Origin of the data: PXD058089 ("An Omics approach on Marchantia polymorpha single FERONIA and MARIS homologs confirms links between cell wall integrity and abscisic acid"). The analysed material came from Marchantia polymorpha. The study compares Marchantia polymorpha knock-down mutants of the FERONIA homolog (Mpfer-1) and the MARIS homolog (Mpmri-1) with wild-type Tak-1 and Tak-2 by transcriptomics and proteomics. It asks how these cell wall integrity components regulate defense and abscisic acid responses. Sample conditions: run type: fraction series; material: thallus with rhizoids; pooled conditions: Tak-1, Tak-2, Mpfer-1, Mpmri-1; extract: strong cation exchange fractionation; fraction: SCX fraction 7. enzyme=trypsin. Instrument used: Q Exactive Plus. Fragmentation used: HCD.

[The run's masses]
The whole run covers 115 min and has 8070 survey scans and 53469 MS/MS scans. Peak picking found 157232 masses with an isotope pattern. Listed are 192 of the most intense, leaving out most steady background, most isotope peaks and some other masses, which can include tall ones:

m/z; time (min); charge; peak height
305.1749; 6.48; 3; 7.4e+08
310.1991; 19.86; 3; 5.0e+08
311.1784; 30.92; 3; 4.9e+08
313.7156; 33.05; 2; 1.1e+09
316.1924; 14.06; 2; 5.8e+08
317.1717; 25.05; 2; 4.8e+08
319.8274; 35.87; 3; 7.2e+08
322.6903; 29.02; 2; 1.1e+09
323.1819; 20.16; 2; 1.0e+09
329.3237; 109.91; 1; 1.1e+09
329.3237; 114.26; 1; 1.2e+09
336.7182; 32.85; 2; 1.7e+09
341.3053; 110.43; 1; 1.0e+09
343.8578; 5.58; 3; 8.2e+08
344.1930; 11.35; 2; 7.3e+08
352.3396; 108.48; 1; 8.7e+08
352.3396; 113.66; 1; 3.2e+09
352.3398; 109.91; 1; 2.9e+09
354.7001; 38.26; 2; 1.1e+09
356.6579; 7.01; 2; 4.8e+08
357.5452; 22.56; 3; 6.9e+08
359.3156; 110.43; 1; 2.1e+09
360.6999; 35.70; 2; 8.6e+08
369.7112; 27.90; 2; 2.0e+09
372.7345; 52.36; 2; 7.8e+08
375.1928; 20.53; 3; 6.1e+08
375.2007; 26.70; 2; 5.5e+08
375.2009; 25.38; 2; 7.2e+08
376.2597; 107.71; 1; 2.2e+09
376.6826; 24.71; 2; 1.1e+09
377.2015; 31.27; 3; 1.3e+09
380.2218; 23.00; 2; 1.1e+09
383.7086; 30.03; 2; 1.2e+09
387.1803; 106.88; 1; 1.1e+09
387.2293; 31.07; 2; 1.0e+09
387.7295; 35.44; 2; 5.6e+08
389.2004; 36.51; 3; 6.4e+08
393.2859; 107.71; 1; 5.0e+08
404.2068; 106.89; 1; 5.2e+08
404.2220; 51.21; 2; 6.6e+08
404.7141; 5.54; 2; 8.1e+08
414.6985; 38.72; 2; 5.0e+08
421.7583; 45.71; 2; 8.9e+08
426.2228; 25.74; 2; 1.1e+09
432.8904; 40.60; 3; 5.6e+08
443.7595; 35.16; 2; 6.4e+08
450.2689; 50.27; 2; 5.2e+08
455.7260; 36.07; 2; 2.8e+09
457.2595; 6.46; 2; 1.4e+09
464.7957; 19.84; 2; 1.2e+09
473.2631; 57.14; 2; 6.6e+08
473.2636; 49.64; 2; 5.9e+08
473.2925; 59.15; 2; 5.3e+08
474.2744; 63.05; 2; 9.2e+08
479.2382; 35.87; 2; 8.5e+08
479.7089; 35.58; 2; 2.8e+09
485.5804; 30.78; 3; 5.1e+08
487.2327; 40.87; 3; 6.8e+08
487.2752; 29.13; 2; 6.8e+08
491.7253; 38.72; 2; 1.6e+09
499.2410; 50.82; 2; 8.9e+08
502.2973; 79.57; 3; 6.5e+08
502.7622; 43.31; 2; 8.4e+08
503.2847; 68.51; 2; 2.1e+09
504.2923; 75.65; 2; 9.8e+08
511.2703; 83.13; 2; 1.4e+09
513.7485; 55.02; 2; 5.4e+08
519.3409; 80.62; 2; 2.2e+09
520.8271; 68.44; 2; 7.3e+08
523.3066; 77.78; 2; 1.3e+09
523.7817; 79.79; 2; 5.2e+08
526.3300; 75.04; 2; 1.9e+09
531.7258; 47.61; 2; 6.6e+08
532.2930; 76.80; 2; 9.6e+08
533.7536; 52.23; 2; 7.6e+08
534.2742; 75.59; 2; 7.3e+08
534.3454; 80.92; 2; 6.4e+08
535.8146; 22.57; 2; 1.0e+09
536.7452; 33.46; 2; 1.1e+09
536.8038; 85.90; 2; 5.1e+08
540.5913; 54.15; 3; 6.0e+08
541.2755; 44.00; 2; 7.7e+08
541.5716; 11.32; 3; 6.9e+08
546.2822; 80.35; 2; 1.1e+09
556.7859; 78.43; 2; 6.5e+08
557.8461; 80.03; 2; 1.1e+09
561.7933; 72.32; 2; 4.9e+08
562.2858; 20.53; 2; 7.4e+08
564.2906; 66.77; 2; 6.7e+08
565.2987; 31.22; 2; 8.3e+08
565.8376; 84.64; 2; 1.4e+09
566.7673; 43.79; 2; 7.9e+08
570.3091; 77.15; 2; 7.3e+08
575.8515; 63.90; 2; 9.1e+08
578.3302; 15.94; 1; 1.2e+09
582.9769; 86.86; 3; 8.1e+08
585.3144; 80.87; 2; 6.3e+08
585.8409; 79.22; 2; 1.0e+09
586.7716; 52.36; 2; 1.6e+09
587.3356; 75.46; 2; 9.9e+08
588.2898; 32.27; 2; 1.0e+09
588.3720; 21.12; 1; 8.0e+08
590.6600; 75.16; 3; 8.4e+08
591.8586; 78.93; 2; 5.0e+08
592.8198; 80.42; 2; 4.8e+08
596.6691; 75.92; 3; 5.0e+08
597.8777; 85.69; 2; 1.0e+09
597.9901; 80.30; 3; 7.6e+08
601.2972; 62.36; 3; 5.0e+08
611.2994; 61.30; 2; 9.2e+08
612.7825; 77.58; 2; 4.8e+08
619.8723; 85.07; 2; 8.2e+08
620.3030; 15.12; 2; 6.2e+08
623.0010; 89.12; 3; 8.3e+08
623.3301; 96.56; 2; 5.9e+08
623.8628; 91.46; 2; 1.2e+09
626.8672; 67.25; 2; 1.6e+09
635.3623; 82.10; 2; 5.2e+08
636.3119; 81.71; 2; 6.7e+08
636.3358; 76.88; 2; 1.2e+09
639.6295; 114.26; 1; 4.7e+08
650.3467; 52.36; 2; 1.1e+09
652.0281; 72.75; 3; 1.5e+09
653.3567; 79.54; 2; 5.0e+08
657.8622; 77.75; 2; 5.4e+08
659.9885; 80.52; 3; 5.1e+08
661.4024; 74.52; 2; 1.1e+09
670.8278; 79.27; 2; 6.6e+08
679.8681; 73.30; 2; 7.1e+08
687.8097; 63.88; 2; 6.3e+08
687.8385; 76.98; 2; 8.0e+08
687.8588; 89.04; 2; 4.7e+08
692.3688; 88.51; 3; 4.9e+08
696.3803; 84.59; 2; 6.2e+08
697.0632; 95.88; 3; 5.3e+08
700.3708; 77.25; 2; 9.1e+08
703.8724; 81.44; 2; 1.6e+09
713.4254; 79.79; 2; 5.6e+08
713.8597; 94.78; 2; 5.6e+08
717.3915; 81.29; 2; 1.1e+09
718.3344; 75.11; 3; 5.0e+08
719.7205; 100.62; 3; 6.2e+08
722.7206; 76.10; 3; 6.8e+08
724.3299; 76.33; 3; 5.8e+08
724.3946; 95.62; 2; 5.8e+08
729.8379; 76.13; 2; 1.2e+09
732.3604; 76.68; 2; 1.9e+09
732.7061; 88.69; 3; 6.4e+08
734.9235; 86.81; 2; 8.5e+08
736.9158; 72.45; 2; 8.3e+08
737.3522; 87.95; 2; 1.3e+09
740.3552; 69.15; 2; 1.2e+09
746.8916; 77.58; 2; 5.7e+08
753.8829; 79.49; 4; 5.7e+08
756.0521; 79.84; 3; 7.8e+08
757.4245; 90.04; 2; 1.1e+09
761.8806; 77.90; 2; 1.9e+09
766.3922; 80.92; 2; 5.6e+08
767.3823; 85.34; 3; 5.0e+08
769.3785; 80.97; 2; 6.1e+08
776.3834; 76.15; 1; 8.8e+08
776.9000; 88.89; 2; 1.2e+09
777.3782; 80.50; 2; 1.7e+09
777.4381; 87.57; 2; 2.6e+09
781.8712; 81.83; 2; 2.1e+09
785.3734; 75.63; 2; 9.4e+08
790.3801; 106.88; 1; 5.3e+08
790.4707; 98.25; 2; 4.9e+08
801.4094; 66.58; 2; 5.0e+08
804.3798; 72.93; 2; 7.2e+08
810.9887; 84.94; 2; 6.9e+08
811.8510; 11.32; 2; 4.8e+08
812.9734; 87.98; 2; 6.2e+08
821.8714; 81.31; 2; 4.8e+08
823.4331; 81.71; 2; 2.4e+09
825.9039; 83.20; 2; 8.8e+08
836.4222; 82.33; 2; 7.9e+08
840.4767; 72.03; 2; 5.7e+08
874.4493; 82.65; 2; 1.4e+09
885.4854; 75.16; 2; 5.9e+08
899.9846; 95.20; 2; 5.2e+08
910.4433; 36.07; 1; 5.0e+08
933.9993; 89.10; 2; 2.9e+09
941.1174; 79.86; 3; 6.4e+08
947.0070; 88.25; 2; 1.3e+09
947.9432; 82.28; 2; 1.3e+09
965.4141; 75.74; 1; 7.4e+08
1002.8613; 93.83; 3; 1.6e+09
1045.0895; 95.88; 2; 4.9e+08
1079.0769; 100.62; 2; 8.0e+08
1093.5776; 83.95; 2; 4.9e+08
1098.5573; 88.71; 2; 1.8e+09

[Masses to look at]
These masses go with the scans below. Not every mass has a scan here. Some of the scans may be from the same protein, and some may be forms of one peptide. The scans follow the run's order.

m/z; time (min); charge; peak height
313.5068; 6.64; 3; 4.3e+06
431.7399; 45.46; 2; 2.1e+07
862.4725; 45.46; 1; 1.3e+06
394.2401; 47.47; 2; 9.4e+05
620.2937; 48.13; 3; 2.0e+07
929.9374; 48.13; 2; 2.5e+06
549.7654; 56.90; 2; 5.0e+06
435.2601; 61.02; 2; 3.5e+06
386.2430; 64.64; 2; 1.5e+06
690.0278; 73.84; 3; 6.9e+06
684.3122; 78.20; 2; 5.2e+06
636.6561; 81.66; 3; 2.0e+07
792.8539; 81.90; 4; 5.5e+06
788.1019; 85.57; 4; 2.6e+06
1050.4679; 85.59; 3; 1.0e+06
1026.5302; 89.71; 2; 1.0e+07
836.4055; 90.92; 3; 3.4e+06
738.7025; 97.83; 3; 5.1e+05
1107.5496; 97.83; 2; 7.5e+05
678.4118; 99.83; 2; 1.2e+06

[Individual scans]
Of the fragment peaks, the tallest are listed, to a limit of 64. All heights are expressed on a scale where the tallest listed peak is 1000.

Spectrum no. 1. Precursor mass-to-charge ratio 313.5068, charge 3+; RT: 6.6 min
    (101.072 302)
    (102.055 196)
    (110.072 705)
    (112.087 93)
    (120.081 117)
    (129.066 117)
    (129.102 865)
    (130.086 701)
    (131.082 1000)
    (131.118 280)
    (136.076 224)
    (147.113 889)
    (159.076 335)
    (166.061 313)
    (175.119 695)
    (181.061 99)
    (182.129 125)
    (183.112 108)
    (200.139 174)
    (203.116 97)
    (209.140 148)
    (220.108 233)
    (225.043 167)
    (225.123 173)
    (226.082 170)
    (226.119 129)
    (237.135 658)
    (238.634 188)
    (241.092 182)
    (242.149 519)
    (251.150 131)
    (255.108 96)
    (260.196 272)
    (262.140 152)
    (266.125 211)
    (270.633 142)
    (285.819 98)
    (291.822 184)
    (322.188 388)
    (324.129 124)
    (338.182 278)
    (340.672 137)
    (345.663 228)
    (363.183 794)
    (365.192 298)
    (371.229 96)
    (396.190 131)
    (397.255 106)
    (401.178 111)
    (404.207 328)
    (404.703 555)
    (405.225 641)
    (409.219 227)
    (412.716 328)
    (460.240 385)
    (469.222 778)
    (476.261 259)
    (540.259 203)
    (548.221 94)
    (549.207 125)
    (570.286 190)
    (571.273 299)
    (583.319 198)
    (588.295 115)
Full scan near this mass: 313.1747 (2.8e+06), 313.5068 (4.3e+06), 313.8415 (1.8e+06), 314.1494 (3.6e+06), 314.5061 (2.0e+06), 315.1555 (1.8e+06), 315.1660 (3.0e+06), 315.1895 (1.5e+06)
Candidate: IQNGEHLK, 98%
Fragment ions: 101.072 Q immonium | 102.055 E immonium | 110.072 H immonium | 129.102 y1-H2O | 130.086 y1-NH3 | 147.113 y1 | 225.123 b2-NH3 | 242.149 b2 | 260.196 y2 | 324.129 internal GEH | 338.182 b3-H2O | 340.672 y6-NH3++ | 396.190 b4-NH3 | 397.255 y3 | 404.207 y7-H2O++ | 404.703 y7-NH3++ | 583.319 y5

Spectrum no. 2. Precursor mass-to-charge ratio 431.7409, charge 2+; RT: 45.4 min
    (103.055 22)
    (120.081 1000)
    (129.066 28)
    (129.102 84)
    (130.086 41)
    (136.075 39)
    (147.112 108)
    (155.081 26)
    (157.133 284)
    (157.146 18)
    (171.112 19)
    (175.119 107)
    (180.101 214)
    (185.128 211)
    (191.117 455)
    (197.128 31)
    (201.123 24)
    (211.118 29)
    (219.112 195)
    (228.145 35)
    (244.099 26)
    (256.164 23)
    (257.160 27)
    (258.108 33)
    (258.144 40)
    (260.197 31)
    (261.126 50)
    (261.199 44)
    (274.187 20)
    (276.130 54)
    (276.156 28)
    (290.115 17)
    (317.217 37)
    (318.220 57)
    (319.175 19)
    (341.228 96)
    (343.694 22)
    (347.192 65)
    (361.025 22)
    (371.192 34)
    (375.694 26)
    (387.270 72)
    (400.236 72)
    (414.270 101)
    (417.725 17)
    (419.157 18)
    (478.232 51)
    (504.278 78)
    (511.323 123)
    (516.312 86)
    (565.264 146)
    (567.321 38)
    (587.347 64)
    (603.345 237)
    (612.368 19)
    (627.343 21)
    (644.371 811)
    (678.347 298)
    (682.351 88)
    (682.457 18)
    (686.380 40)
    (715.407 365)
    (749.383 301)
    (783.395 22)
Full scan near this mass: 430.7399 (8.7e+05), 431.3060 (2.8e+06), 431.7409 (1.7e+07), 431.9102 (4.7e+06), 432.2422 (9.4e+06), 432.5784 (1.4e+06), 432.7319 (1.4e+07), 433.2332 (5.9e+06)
Candidate: FAGAEIVR, 95%
Fragment ions: 120.081 F immonium | 129.066 internal AG | 175.119 y1 | 191.117 a2 | 219.112 b2 | 257.160 y2-NH3 | 258.108 internal GAE | 274.187 y2 | 276.130 b3 | 371.192 internal GAEI | 387.270 y3 | 516.312 y4 | 587.347 y5 | 627.343 y6-NH3 | 644.371 y6 | 715.407 y7
Probable second peptide in the scan: ARLPEDTPPGLK/3 at m/z 431.91, with 147.112 y1 | 228.145 b2 | 260.197 y2 | 317.217 y3 | 341.228 b3 | 414.270 y4 | 511.323 y5 | 567.321 b5 | 612.368 y6 | 682.351 b6 | 783.395 b7

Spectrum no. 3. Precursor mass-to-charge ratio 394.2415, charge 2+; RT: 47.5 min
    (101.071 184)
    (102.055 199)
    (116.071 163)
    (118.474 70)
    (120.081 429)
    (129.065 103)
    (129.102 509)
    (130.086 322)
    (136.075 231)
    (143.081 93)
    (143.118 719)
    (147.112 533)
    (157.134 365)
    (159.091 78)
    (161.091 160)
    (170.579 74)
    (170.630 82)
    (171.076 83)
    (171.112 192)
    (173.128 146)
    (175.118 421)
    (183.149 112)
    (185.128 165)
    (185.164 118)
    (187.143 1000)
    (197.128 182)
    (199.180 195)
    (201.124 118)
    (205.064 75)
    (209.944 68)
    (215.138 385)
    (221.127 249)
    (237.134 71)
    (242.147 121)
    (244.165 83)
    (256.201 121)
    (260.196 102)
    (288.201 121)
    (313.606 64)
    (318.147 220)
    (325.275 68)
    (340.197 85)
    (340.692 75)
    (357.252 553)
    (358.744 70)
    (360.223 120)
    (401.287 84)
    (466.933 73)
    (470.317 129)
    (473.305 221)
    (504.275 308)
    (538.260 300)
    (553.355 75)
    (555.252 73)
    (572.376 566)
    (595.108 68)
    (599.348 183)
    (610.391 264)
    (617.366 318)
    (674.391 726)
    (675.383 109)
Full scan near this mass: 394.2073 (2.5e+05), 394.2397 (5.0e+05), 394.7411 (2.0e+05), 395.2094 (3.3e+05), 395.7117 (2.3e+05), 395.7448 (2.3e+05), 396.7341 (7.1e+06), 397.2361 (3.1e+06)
Candidate: LGM(ox)IPIK, 99%
Fragment ions: 129.102 y1-H2O | 130.086 y1-NH3 | 143.118 a2 | 147.112 y1 | 171.112 b2 | 260.196 y2 | 318.147 b3 | 357.252 y3 | 610.391 y6-CH4SO | 617.366 y5 | 674.391 y6

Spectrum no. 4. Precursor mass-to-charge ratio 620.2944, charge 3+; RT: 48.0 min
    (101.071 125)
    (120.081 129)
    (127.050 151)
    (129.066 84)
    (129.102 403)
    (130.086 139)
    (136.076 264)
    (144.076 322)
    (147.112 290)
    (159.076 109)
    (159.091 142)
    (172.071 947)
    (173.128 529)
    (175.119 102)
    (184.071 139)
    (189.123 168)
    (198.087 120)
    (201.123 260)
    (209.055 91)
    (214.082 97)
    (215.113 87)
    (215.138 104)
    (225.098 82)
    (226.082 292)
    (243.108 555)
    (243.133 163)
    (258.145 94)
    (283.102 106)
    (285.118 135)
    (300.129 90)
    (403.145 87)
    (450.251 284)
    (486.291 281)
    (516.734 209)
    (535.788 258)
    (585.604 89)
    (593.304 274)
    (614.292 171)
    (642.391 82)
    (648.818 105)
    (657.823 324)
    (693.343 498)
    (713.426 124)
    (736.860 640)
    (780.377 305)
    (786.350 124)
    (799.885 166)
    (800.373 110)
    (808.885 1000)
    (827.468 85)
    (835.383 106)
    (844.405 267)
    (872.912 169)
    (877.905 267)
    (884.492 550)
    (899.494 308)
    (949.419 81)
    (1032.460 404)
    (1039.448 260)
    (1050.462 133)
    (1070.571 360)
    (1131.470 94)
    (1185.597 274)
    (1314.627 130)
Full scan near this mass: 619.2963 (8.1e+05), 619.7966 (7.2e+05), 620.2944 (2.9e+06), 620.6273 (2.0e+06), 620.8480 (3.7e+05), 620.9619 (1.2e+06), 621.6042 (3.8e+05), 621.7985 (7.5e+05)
Candidate: NGAGSSAEDWGNARPLEK, 99%
Fragment ions: 101.071 internal GA-CO | 129.066 internal GA | 129.102 y1-H2O | 130.086 y1-NH3 | 144.076 a2 | 147.112 y1 | 159.076 internal SA | 159.091 W immonium | 172.071 b2 | 215.113 a3 | 215.138 internal LE-CO | 225.098 b3-H2O | 226.082 b3-NH3 | 243.108 b3 | 243.133 internal LE | 258.145 y2-H2O | 283.102 b4-NH3 | 300.129 b4 | 403.145 internal SAED | 486.291 y4 | 535.788 y9++ | 593.304 y10++ | 614.292 precursor-H2O+++ | 642.391 y5 | 648.818 y11-H2O++ | 657.823 y11++ | 693.343 y12++ | 713.426 y6 | 736.860 y13++ | 780.377 y14++ | 799.885 y15-H2O++ | 800.373 y15-NH3++ | 808.885 y15++ | 827.468 y7 | 844.405 y16++ | 872.912 y17++ | 884.492 y8 | 1070.571 y9 | 1185.597 y10

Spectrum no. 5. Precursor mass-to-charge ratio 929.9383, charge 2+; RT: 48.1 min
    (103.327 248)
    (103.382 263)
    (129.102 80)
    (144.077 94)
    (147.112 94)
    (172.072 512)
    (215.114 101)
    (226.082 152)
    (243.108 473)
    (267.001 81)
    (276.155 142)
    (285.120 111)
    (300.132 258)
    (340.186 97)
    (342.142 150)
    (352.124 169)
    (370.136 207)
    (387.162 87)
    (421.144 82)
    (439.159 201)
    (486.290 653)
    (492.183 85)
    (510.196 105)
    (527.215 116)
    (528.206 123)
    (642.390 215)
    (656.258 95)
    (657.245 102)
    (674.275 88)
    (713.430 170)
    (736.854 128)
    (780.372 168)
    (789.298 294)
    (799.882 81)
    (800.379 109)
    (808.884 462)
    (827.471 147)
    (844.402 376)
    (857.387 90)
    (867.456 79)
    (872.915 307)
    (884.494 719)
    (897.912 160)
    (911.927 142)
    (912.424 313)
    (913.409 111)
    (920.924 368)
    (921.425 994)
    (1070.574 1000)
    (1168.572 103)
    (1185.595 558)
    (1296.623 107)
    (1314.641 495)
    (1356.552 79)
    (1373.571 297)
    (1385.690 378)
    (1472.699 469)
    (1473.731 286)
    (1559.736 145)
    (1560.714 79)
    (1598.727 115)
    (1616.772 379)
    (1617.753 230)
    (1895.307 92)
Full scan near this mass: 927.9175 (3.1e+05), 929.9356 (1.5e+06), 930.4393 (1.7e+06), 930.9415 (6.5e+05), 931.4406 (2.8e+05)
Same neutral mass as scan 4, in a different charge state and at about the same time. Recurring here: scan 4's y8, y9, y10, y13++, y14++, y15++, y16++ and y17++.
Candidate: NGAGSSAEDWGNARPLEK, 99%
Fragment ions: 129.102 y1-H2O | 144.077 a2 | 147.112 y1 | 172.072 b2 | 215.114 a3 | 226.082 b3-NH3 | 243.108 b3 | 276.155 y2 | 300.132 b4 | 340.186 internal PLE | 370.136 b5-NH3 | 387.162 b5 | 486.290 y4 | 527.215 b7-H2O | 528.206 b7-NH3 | 642.390 y5 | 656.258 b8-H2O | 657.245 b8-NH3 | 674.275 b8 | 713.430 y6 | 736.854 y13++ | 780.372 y14++ | 789.298 b9 | 799.882 y15-H2O++ | 800.379 y15-NH3++ | 808.884 y15++ | 827.471 y7 | 844.402 y16++ | 867.456 y8-NH3 | 872.915 y17++ | 884.494 y8 | 920.924 precursor-H2O++ | 921.425 precursor-NH3++ | 1070.574 y9 | 1168.572 y10-NH3 | 1185.595 y10 | 1296.623 y11-H2O | 1314.641 y11 | 1356.552 b14-NH3 | 1373.571 b14 | 1385.690 y12 | 1472.699 y13 | 1559.736 y14 | 1616.772 y15

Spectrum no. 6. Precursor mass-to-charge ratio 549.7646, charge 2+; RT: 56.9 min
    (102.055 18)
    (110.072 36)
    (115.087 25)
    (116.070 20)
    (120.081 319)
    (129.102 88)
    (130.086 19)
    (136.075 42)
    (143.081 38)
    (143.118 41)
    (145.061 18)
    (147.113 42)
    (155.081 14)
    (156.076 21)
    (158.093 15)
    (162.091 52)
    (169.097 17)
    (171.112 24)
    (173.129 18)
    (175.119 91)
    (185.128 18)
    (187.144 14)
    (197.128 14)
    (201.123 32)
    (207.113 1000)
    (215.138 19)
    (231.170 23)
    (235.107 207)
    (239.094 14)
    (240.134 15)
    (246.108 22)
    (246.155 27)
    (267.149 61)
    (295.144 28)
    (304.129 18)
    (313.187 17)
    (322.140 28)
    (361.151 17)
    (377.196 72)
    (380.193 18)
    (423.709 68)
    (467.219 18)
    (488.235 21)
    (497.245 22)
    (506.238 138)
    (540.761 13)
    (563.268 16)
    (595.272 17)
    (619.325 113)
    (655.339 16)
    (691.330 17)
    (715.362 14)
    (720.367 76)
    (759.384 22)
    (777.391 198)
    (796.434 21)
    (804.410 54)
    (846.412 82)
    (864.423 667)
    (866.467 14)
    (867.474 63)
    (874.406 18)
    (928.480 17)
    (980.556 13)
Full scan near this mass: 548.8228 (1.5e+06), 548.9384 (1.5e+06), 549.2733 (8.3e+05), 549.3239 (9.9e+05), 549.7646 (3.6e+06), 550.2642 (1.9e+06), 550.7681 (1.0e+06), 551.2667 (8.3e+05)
Candidate: SFSGTLEMAR, 99%
Fragment ions: 102.055 E immonium | 120.081 F immonium | 145.061 internal SG | 158.093 y1-NH3 | 175.119 y1 | 187.144 internal TL-CO | 197.128 internal TL-H2O | 207.113 a2 | 215.138 internal TL | 235.107 b2 | 246.108 internal SGT | 246.155 y2 | 304.129 b3-H2O | 322.140 b3 | 361.151 b4-H2O | 377.196 y3 | 380.193 y7-H2O++ | 423.709 y8-H2O++ | 497.245 y9-H2O++ | 506.238 y4 | 540.761 precursor-H2O++ | 619.325 y5 | 720.367 y6 | 759.384 y7-H2O | 777.391 y7 | 846.412 y8-H2O | 864.423 y8

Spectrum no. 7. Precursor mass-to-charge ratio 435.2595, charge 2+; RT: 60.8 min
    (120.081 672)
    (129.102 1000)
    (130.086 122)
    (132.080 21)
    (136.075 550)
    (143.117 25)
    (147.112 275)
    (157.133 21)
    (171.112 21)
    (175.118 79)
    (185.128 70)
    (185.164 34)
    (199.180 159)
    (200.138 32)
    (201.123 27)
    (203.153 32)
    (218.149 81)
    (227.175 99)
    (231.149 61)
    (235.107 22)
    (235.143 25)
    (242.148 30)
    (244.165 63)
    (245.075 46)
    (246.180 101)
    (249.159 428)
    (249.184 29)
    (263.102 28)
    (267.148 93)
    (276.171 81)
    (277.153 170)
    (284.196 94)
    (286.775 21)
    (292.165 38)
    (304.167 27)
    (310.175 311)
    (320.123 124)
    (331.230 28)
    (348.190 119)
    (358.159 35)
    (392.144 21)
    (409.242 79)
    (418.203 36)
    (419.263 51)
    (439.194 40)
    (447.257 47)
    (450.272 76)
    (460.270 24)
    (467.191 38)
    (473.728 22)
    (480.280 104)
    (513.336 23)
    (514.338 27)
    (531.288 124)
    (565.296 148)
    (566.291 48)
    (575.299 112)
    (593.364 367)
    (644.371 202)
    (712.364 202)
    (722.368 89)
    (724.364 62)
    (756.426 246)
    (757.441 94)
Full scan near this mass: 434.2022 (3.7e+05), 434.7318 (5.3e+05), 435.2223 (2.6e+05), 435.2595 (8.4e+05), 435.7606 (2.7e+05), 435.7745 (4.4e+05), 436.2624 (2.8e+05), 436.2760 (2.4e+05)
Candidate: IYLAVYK, 99%
Fragment ions: 129.102 y1-H2O | 130.086 y1-NH3 | 136.075 Y immonium | 147.112 y1 | 249.159 a2 | 277.153 b2 | 284.196 internal LAV | 292.165 y2-H2O | 310.175 y2 | 348.190 internal YLA | 409.242 y3 | 447.257 internal YLAV | 480.280 y4 | 593.364 y5 | 756.426 y6

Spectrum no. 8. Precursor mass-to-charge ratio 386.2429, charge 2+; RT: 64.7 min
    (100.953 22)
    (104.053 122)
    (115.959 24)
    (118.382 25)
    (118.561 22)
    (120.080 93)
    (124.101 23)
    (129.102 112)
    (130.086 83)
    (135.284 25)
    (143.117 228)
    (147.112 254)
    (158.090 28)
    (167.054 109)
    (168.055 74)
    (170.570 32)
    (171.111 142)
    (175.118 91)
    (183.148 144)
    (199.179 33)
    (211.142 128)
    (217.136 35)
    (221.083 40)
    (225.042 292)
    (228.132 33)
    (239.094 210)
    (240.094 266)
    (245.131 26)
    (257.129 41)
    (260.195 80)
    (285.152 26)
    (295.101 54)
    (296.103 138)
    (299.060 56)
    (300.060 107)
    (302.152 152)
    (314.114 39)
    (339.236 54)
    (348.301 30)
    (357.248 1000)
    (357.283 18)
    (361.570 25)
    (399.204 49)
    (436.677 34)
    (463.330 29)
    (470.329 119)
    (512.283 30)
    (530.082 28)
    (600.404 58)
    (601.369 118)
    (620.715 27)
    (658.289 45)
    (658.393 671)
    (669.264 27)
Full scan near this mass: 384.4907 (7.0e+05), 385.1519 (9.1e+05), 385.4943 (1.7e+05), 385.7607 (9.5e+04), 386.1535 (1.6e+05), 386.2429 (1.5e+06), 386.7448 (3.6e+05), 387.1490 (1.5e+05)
Compared with scan 3, this peptide measures about 16.00 Da lighter. Shared peaks include that scan's b2, y1, y2 and y3. Moved by the same mass: scan 3's b3 to 302.152, y5 to 601.369, y6 to 658.393.
Candidate: LGMIPIK, 99%
Fragment ions: 104.053 M immonium | 129.102 y1-H2O | 130.086 y1-NH3 | 143.117 a2 | 147.112 y1 | 171.111 b2 | 183.148 internal IP-CO | 211.142 internal IP | 217.136 internal MI-CO | 245.131 internal MI | 260.195 y2 | 302.152 b3 | 339.236 y3-H2O | 357.248 y3 | 399.204 internal GMIP | 470.329 y4 | 512.283 b5 | 601.369 y5 | 658.393 y6

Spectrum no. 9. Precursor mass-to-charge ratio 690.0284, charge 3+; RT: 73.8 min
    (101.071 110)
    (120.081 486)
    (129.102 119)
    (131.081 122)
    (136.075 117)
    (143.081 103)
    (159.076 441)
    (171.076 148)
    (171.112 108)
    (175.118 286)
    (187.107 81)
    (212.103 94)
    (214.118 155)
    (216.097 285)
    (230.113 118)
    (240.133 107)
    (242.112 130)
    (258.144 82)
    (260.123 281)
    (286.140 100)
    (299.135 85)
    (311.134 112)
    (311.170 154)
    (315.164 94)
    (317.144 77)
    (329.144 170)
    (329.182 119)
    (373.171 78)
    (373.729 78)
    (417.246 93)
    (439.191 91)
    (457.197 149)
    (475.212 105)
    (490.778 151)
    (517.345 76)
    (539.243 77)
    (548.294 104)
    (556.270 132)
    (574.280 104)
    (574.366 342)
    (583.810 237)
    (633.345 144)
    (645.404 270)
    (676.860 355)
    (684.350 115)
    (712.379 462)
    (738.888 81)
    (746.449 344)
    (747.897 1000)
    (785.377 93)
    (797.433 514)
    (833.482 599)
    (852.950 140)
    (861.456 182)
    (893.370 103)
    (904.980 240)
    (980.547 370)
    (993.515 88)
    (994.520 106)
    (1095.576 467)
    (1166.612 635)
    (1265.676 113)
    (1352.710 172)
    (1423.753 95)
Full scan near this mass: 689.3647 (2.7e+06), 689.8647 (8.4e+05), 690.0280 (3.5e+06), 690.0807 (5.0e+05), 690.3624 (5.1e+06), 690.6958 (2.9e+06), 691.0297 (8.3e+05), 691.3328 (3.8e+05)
Candidate: TGTSQVAASVADFSTAGTLKR, 99%
Fragment ions: 101.071 Q immonium | 120.081 F immonium | 131.081 a2 | 143.081 internal AA | 159.076 b2 | 171.112 internal VA | 175.118 y1 | 187.107 internal SV | 212.103 internal AAS-H2O | 216.097 internal SQ | 230.113 internal AAS | 240.133 internal ASV-H2O | 242.112 b3-H2O | 258.144 internal ASV | 260.123 b3 | 286.140 internal VAD | 299.135 internal TSQ-H2O | 315.164 internal SQV | 317.144 internal TSQ | 329.144 b4-H2O | 329.182 internal VAAS | 373.171 internal SVAD | 373.729 y7++ | 417.246 y8++ | 475.212 b5 | 490.778 y9++ | 517.345 y4 | 548.294 y10++ | 556.270 b6-H2O | 574.280 b6 | 574.366 y5 | 583.810 y11++ | 633.345 y12++ | 645.404 y6 | 676.860 y13++ | 684.350 precursor-NH3+++ | 712.379 y14++ | 738.888 y15-H2O++ | 746.449 y7 | 747.897 y15++ | 785.377 b9-H2O | 797.433 y16++ | 833.482 y8 | 852.950 y17-NH3++ | 861.456 y17++ | 904.980 y18++ | 980.547 y9 | 1095.576 y10 | 1166.612 y11 | 1265.676 y12 | 1352.710 y13 | 1423.753 y14

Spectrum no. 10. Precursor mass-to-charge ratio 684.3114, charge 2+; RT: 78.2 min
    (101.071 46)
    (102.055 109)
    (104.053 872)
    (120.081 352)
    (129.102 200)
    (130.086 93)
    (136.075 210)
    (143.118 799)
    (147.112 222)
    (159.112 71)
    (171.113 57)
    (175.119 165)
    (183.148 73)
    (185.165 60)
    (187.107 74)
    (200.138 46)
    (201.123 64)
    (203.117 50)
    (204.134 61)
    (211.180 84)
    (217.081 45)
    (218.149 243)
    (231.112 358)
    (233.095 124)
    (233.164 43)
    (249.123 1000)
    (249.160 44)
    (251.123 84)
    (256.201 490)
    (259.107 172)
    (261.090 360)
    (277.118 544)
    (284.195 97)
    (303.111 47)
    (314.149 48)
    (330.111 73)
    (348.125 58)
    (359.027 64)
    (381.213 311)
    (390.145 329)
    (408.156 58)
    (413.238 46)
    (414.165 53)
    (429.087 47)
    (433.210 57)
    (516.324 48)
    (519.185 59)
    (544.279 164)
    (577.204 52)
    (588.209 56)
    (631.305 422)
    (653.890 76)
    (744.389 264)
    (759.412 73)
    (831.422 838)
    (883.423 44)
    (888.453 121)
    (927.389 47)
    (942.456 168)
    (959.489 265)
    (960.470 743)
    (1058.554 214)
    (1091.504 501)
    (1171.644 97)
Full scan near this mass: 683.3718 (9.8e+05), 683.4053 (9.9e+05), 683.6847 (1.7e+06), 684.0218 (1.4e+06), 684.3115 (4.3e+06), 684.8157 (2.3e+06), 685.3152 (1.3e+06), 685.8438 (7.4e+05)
Candidate: EFMESLSYYAK, 99%
Fragment ions: 102.055 a1 | 104.053 M immonium | 120.081 F immonium | 129.102 y1-H2O | 130.086 y1-NH3 | 136.075 Y immonium | 147.112 y1 | 200.138 y2-H2O | 201.123 y2-NH3 | 217.081 internal ES | 218.149 y2 | 233.095 internal ME-CO | 249.123 a2 | 259.107 b2-H2O | 261.090 internal ME | 277.118 b2 | 381.213 y3 | 390.145 b3-H2O | 408.156 b3 | 414.165 internal SYY | 519.185 b4-H2O | 544.279 y4 | 631.305 y5 | 744.389 y6 | 831.422 y7 | 942.456 y8-H2O | 960.470 y8 | 1091.504 y9

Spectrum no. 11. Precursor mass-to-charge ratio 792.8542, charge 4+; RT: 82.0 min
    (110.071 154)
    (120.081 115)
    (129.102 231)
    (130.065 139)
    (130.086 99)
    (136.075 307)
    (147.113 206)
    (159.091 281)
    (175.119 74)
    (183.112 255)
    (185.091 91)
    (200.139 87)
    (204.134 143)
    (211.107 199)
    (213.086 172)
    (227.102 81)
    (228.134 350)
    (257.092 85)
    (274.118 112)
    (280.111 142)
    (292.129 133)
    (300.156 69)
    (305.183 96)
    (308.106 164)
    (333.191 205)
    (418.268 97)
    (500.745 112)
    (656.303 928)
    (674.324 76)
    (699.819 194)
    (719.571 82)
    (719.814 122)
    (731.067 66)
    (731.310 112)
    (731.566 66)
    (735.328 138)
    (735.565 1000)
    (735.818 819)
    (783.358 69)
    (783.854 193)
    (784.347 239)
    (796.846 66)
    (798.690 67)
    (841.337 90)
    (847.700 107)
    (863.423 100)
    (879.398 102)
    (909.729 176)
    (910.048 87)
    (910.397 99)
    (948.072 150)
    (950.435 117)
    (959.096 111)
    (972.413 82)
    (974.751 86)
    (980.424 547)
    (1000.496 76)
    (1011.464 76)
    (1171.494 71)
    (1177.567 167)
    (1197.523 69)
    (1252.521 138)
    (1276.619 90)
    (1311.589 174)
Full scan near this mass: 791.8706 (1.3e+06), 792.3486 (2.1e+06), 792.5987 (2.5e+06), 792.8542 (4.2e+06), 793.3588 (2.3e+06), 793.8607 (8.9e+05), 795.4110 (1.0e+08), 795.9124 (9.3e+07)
Candidate: LNPDWM(ox)DEQTAEKEDEAFHQAMDLTGK via the M+3 peak, 65% / LNPDW(ox)MDEQTAEKEDEAFHQAMDLTGK via the M+3 peak, 20%
Too few site-determining ions to place the modification firmly.
Fragment ions for the leading candidate: 110.071 H immonium | 120.081 F immonium | 129.102 y1-H2O | 130.086 y1-NH3 | 147.113 y1 | 159.091 W immonium | 200.139 a2 | 204.134 y2 | 211.107 b2-NH3 | 228.134 b2 | 305.183 y3 | 418.268 y4 | 500.745 y9++ | 674.324 y12++ | 863.423 y8 | 1000.496 y9

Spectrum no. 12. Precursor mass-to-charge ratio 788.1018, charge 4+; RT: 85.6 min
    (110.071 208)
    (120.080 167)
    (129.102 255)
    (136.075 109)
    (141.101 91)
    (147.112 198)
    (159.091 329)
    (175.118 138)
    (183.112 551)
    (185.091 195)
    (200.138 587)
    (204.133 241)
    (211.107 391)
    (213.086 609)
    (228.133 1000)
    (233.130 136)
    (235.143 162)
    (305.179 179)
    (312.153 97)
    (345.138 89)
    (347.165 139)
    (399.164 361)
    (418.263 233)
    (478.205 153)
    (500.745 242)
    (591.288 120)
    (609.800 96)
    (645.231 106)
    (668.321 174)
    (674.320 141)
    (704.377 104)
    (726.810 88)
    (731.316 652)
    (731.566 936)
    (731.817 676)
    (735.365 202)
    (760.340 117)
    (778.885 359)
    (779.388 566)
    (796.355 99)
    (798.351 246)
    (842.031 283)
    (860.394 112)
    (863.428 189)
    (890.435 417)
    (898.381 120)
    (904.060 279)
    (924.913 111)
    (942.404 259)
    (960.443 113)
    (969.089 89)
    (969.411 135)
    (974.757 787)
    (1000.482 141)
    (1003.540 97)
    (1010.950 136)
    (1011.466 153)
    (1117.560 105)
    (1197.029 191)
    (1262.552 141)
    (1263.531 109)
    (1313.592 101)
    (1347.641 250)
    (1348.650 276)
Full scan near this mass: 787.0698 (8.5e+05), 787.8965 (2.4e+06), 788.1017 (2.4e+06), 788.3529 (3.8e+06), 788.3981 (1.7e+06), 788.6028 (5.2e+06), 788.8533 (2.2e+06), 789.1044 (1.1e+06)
Candidate: LNPDWMDEQTAEKEDEAFHQAMDLTGK, 99%
Fragment ions: 110.071 H immonium | 120.080 F immonium | 129.102 y1-H2O | 147.112 y1 | 159.091 W immonium | 185.091 internal PD-CO | 200.138 a2 | 204.133 y2 | 211.107 b2-NH3 | 213.086 internal PD | 228.133 b2 | 305.179 y3 | 399.164 internal PDW | 418.263 y4 | 500.745 y9++ | 609.800 y11++ | 645.231 internal PDWMD | 674.320 y12++ | 731.316 y25++++ | 731.566 y25++++ iso1 | 731.817 y13++ | 735.365 y7 | 796.355 y14++ | 798.351 y21+++ | 842.031 y22+++ | 860.394 y15++ | 863.428 y8 | 904.060 y23+++ | 924.913 y16++ | 942.404 y24+++ | 960.443 y17++ | 974.757 y25+++ | 1000.482 y9 | 1010.950 y18++ | 1197.029 y21++ | 1262.552 y22++ | 1347.641 y12 | 1348.650 y12 iso1

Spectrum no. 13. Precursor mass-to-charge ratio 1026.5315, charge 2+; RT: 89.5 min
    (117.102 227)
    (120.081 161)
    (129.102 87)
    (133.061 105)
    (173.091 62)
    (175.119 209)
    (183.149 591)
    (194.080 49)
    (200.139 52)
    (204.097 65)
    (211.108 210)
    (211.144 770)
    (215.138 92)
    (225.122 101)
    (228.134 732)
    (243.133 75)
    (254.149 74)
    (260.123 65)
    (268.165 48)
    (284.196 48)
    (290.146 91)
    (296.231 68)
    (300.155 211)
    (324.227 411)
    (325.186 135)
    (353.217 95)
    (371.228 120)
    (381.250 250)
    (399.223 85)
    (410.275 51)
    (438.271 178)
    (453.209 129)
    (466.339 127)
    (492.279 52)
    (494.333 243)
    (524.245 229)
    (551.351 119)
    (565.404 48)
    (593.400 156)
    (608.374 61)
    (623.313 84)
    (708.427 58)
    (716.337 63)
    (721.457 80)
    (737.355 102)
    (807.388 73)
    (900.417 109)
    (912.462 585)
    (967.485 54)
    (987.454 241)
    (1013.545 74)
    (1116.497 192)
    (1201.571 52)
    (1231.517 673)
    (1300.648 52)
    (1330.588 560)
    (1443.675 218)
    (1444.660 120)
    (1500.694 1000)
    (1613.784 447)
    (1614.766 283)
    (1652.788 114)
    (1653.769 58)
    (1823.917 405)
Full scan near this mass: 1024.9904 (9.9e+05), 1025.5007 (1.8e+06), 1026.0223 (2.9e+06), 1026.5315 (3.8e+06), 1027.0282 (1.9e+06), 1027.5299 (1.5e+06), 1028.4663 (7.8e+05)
Candidate: VQPIIGLVDESYNVAYDR via the M+1 peak, 99%
Fragment ions: 175.119 y1 | 183.149 internal PI-CO | 200.139 a2 | 211.108 b2-NH3 | 211.144 internal PI | 228.134 b2 | 284.196 internal IIG | 290.146 y2 | 324.227 internal PII | 325.186 b3 | 381.250 internal PIIG | 410.275 a4 | 438.271 b4 | 453.209 y3 | 494.333 internal PIIGL | 524.245 y4 | 551.351 b5 | 593.400 internal PIIGLV | 608.374 b6 | 623.313 y5 | 721.457 b7 | 737.355 y6 | 807.388 y14++ | 900.417 y7 | 912.462 y16++ | 967.485 y17-H2O++ | 987.454 y8 | 1116.497 y9 | 1231.517 y10 | 1330.588 y11 | 1443.675 y12 | 1500.694 y13 | 1613.784 y14 | 1823.917 y16

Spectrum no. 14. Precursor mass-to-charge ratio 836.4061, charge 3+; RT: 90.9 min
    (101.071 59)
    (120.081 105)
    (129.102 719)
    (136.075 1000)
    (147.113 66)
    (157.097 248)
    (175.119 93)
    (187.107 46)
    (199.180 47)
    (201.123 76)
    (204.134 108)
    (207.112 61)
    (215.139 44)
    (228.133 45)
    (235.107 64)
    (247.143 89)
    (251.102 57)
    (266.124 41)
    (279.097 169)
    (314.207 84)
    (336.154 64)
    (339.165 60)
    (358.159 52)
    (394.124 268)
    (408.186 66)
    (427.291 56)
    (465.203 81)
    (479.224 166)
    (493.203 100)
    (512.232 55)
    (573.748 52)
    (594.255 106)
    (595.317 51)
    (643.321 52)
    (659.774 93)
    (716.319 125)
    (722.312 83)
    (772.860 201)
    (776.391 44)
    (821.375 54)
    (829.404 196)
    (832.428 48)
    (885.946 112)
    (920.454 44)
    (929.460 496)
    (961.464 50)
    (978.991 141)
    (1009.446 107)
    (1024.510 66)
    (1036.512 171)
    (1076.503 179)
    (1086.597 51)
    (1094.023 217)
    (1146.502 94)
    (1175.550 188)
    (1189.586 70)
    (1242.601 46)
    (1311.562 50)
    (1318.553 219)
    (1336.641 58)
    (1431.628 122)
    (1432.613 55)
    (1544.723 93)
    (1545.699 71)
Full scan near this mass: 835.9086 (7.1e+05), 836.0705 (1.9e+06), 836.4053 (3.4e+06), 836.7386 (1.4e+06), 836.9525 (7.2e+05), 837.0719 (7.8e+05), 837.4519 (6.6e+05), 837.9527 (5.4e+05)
Candidate: GVYDDVSLILLGDHGMVQTC(cam)EGK via the M+1 peak, 99%
Fragment ions: 101.071 Q immonium | 129.102 a2 | 136.075 Y immonium | 147.113 y1 | 157.097 b2 | 187.107 y2-NH3 | 201.123 internal SL | 204.134 y2 | 228.133 internal VQ | 251.102 internal YD-CO | 279.097 internal YD | 314.207 internal SLI | 394.124 internal YDD | 427.291 internal SLIL | 493.203 y4 | 573.748 y10++ | 594.255 y5 | 659.774 y12++ | 716.319 y13++ | 722.312 y6 | 772.860 y14++ | 821.375 y7 | 829.404 y15++ | 885.946 y16++ | 920.454 y17-H2O++ | 929.460 y17++ | 978.991 y18++ | 1009.446 y9 | 1036.512 y19++ | 1094.023 y20++ | 1146.502 y10 | 1175.550 y21++ | 1318.553 y12 | 1431.628 y13 | 1544.723 y14

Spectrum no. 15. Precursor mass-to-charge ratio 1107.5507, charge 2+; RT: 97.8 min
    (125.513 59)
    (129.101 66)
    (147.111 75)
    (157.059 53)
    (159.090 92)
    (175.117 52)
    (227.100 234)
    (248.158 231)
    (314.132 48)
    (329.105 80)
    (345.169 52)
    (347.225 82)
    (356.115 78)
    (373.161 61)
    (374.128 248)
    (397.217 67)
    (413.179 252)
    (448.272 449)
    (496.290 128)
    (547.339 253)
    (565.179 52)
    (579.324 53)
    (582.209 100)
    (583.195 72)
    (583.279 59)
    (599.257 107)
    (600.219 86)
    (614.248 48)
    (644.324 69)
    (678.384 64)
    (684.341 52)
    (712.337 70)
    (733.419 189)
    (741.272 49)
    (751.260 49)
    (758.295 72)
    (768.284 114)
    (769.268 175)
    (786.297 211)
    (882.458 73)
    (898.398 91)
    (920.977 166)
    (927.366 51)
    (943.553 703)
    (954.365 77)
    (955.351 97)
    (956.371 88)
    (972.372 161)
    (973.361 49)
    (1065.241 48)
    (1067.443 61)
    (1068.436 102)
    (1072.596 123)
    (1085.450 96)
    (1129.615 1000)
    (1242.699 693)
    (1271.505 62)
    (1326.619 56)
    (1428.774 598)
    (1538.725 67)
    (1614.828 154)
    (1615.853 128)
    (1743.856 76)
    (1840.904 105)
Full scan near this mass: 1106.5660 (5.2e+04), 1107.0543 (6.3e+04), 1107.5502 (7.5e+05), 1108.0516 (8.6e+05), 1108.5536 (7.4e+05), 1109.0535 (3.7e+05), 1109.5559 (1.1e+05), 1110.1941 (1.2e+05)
Candidate: GDNSPEWWLGEPLWVTVTK, 99%
Fragment ions: 129.101 y1-H2O | 147.111 y1 | 159.090 W immonium | 227.100 internal PE | 248.158 y2 | 314.132 internal SPE | 345.169 internal WW-CO | 347.225 y3 | 356.115 b4-H2O | 373.161 internal WW | 374.128 b4 | 397.217 internal PLW | 413.179 internal PEW | 448.272 y4 | 496.290 internal PLWV | 547.339 y5 | 582.209 b6-H2O | 583.195 b6-NH3 | 599.257 internal PEWW | 600.219 b6 | 712.337 internal PEWWL | 733.419 y6 | 768.284 b7-H2O | 769.268 b7-NH3 | 786.297 b7 | 920.977 y15++ | 943.553 y8 | 954.365 b8-H2O | 955.351 b8-NH3 | 972.372 b8 | 1067.443 b9-H2O | 1068.436 b9-NH3 | 1072.596 y9 | 1085.450 b9 | 1129.615 y10 | 1242.699 y11 | 1428.774 y12

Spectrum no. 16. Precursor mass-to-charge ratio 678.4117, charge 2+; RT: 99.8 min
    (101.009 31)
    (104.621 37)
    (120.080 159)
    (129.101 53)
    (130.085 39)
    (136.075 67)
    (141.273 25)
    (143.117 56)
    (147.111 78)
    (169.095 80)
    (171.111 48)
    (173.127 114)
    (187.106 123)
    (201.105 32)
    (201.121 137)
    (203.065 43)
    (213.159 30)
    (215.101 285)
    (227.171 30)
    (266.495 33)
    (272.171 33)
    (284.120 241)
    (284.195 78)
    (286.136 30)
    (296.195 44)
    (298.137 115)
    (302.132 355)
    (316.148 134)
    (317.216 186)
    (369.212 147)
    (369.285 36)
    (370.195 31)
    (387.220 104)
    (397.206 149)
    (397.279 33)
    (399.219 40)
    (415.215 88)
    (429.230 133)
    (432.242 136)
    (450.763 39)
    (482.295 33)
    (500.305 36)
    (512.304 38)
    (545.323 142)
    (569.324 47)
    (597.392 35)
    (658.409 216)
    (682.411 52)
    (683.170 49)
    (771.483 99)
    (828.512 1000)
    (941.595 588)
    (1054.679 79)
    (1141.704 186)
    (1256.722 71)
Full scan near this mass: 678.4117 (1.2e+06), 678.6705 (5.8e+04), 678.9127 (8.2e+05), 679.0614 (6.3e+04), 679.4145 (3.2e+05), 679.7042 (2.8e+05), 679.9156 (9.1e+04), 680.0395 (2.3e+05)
Candidate: VDSLLGLLIDGLK, 99%
Fragment ions: 129.101 y1-H2O | 130.085 y1-NH3 | 143.117 internal LG-CO | 147.111 y1 | 171.111 internal LG | 173.127 internal SL-CO | 187.106 a2 | 201.121 internal SL | 203.065 internal DS | 215.101 b2 | 227.171 internal LL | 284.120 b3-H2O | 284.195 internal LLG | 286.136 internal IDG | 298.137 internal DSL-H2O | 302.132 b3 | 316.148 internal DSL | 317.216 y3 | 387.220 a4 | 397.206 b4-H2O | 397.279 internal LLGL | 399.219 internal LIDG | 415.215 b4 | 429.230 internal DSLL | 432.242 y4 | 545.323 y5 | 658.409 y6 | 771.483 y7 | 828.512 y8 | 941.595 y9 | 1054.679 y10 | 1141.704 y11 | 1256.722 y12

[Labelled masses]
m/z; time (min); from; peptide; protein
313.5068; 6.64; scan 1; IQNGEHLK; Uncharacterized protein (A0A176VZG1)
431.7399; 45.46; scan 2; FAGAEIVR; Metal-dependent protein hydrolase (A0AAF6ARW0)
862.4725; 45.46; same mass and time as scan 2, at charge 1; FAGAEIVR; Metal-dependent protein hydrolase (A0AAF6ARW0)
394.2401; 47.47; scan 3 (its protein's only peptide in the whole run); LGM(ox)IPIK; DNA-directed RNA polymerase RpoA/D/Rpb3-type domain-containing protein (A0A176W8U0) (rests on one peptide)
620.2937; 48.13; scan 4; NGAGSSAEDWGNARPLEK; Uncharacterized protein (A0A176VZG1)
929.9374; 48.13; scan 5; NGAGSSAEDWGNARPLEK; Uncharacterized protein (A0A176VZG1)
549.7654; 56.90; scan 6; SFSGTLEMAR; Metal-dependent protein hydrolase (A0AAF6ARW0)
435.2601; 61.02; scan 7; IYLAVYK; Metal-dependent protein hydrolase (A0AAF6ARW0)
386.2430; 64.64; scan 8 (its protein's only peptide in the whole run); LGMIPIK; DNA-directed RNA polymerase RpoA/D/Rpb3-type domain-containing protein (A0A176W8U0) (rests on one peptide)
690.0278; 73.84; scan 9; TGTSQVAASVADFSTAGTLKR; Metal-dependent protein hydrolase (A0AAF6ARW0)
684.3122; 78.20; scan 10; EFMESLSYYAK; Metal-dependent protein hydrolase (A0AAF6ARW0)
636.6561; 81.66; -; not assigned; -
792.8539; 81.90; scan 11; LNPDWM(ox)DEQTAEKEDEAFHQAMDLTGK via the M+3 peak (site uncertain); Metal-dependent protein hydrolase (A0AAF6ARW0)
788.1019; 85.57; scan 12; LNPDWMDEQTAEKEDEAFHQAMDLTGK; Metal-dependent protein hydrolase (A0AAF6ARW0)
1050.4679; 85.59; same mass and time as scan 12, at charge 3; LNPDWMDEQTAEKEDEAFHQAMDLTGK; Metal-dependent protein hydrolase (A0AAF6ARW0)
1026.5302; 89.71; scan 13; VQPIIGLVDESYNVAYDR via the M+1 peak; Uncharacterized protein (A0A176VZG1)
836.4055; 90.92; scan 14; GVYDDVSLILLGDHGMVQTC(cam)EGK via the M+1 peak; Uncharacterized protein (A0A176VZG1)
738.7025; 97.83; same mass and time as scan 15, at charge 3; GDNSPEWWLGEPLWVTVTK; Uncharacterized protein (A0A176VZG1)
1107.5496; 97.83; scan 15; GDNSPEWWLGEPLWVTVTK; Uncharacterized protein (A0A176VZG1)
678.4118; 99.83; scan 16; VDSLLGLLIDGLK; Uncharacterized protein (A0A176VZG1)

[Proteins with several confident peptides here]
- Scans 1, 4, 5, 13, 14, 15 and 16: 6 peptides of Uncharacterized protein (AXG93_3841s1040, A0A176VZG1). These scans cover residues 50-67, 151-169, 255-267, 270-292, 343-350 and 368-385 of its 475 residues.
- Scans 2, 6, 7, 9, 10, 11 and 12: 6 peptides of Metal-dependent protein hydrolase (Mp_1g19390, A0AAF6ARW0). These scans cover residues 49-69, 99-106, 183-189, 226-263 and 380-389 of its 394 residues.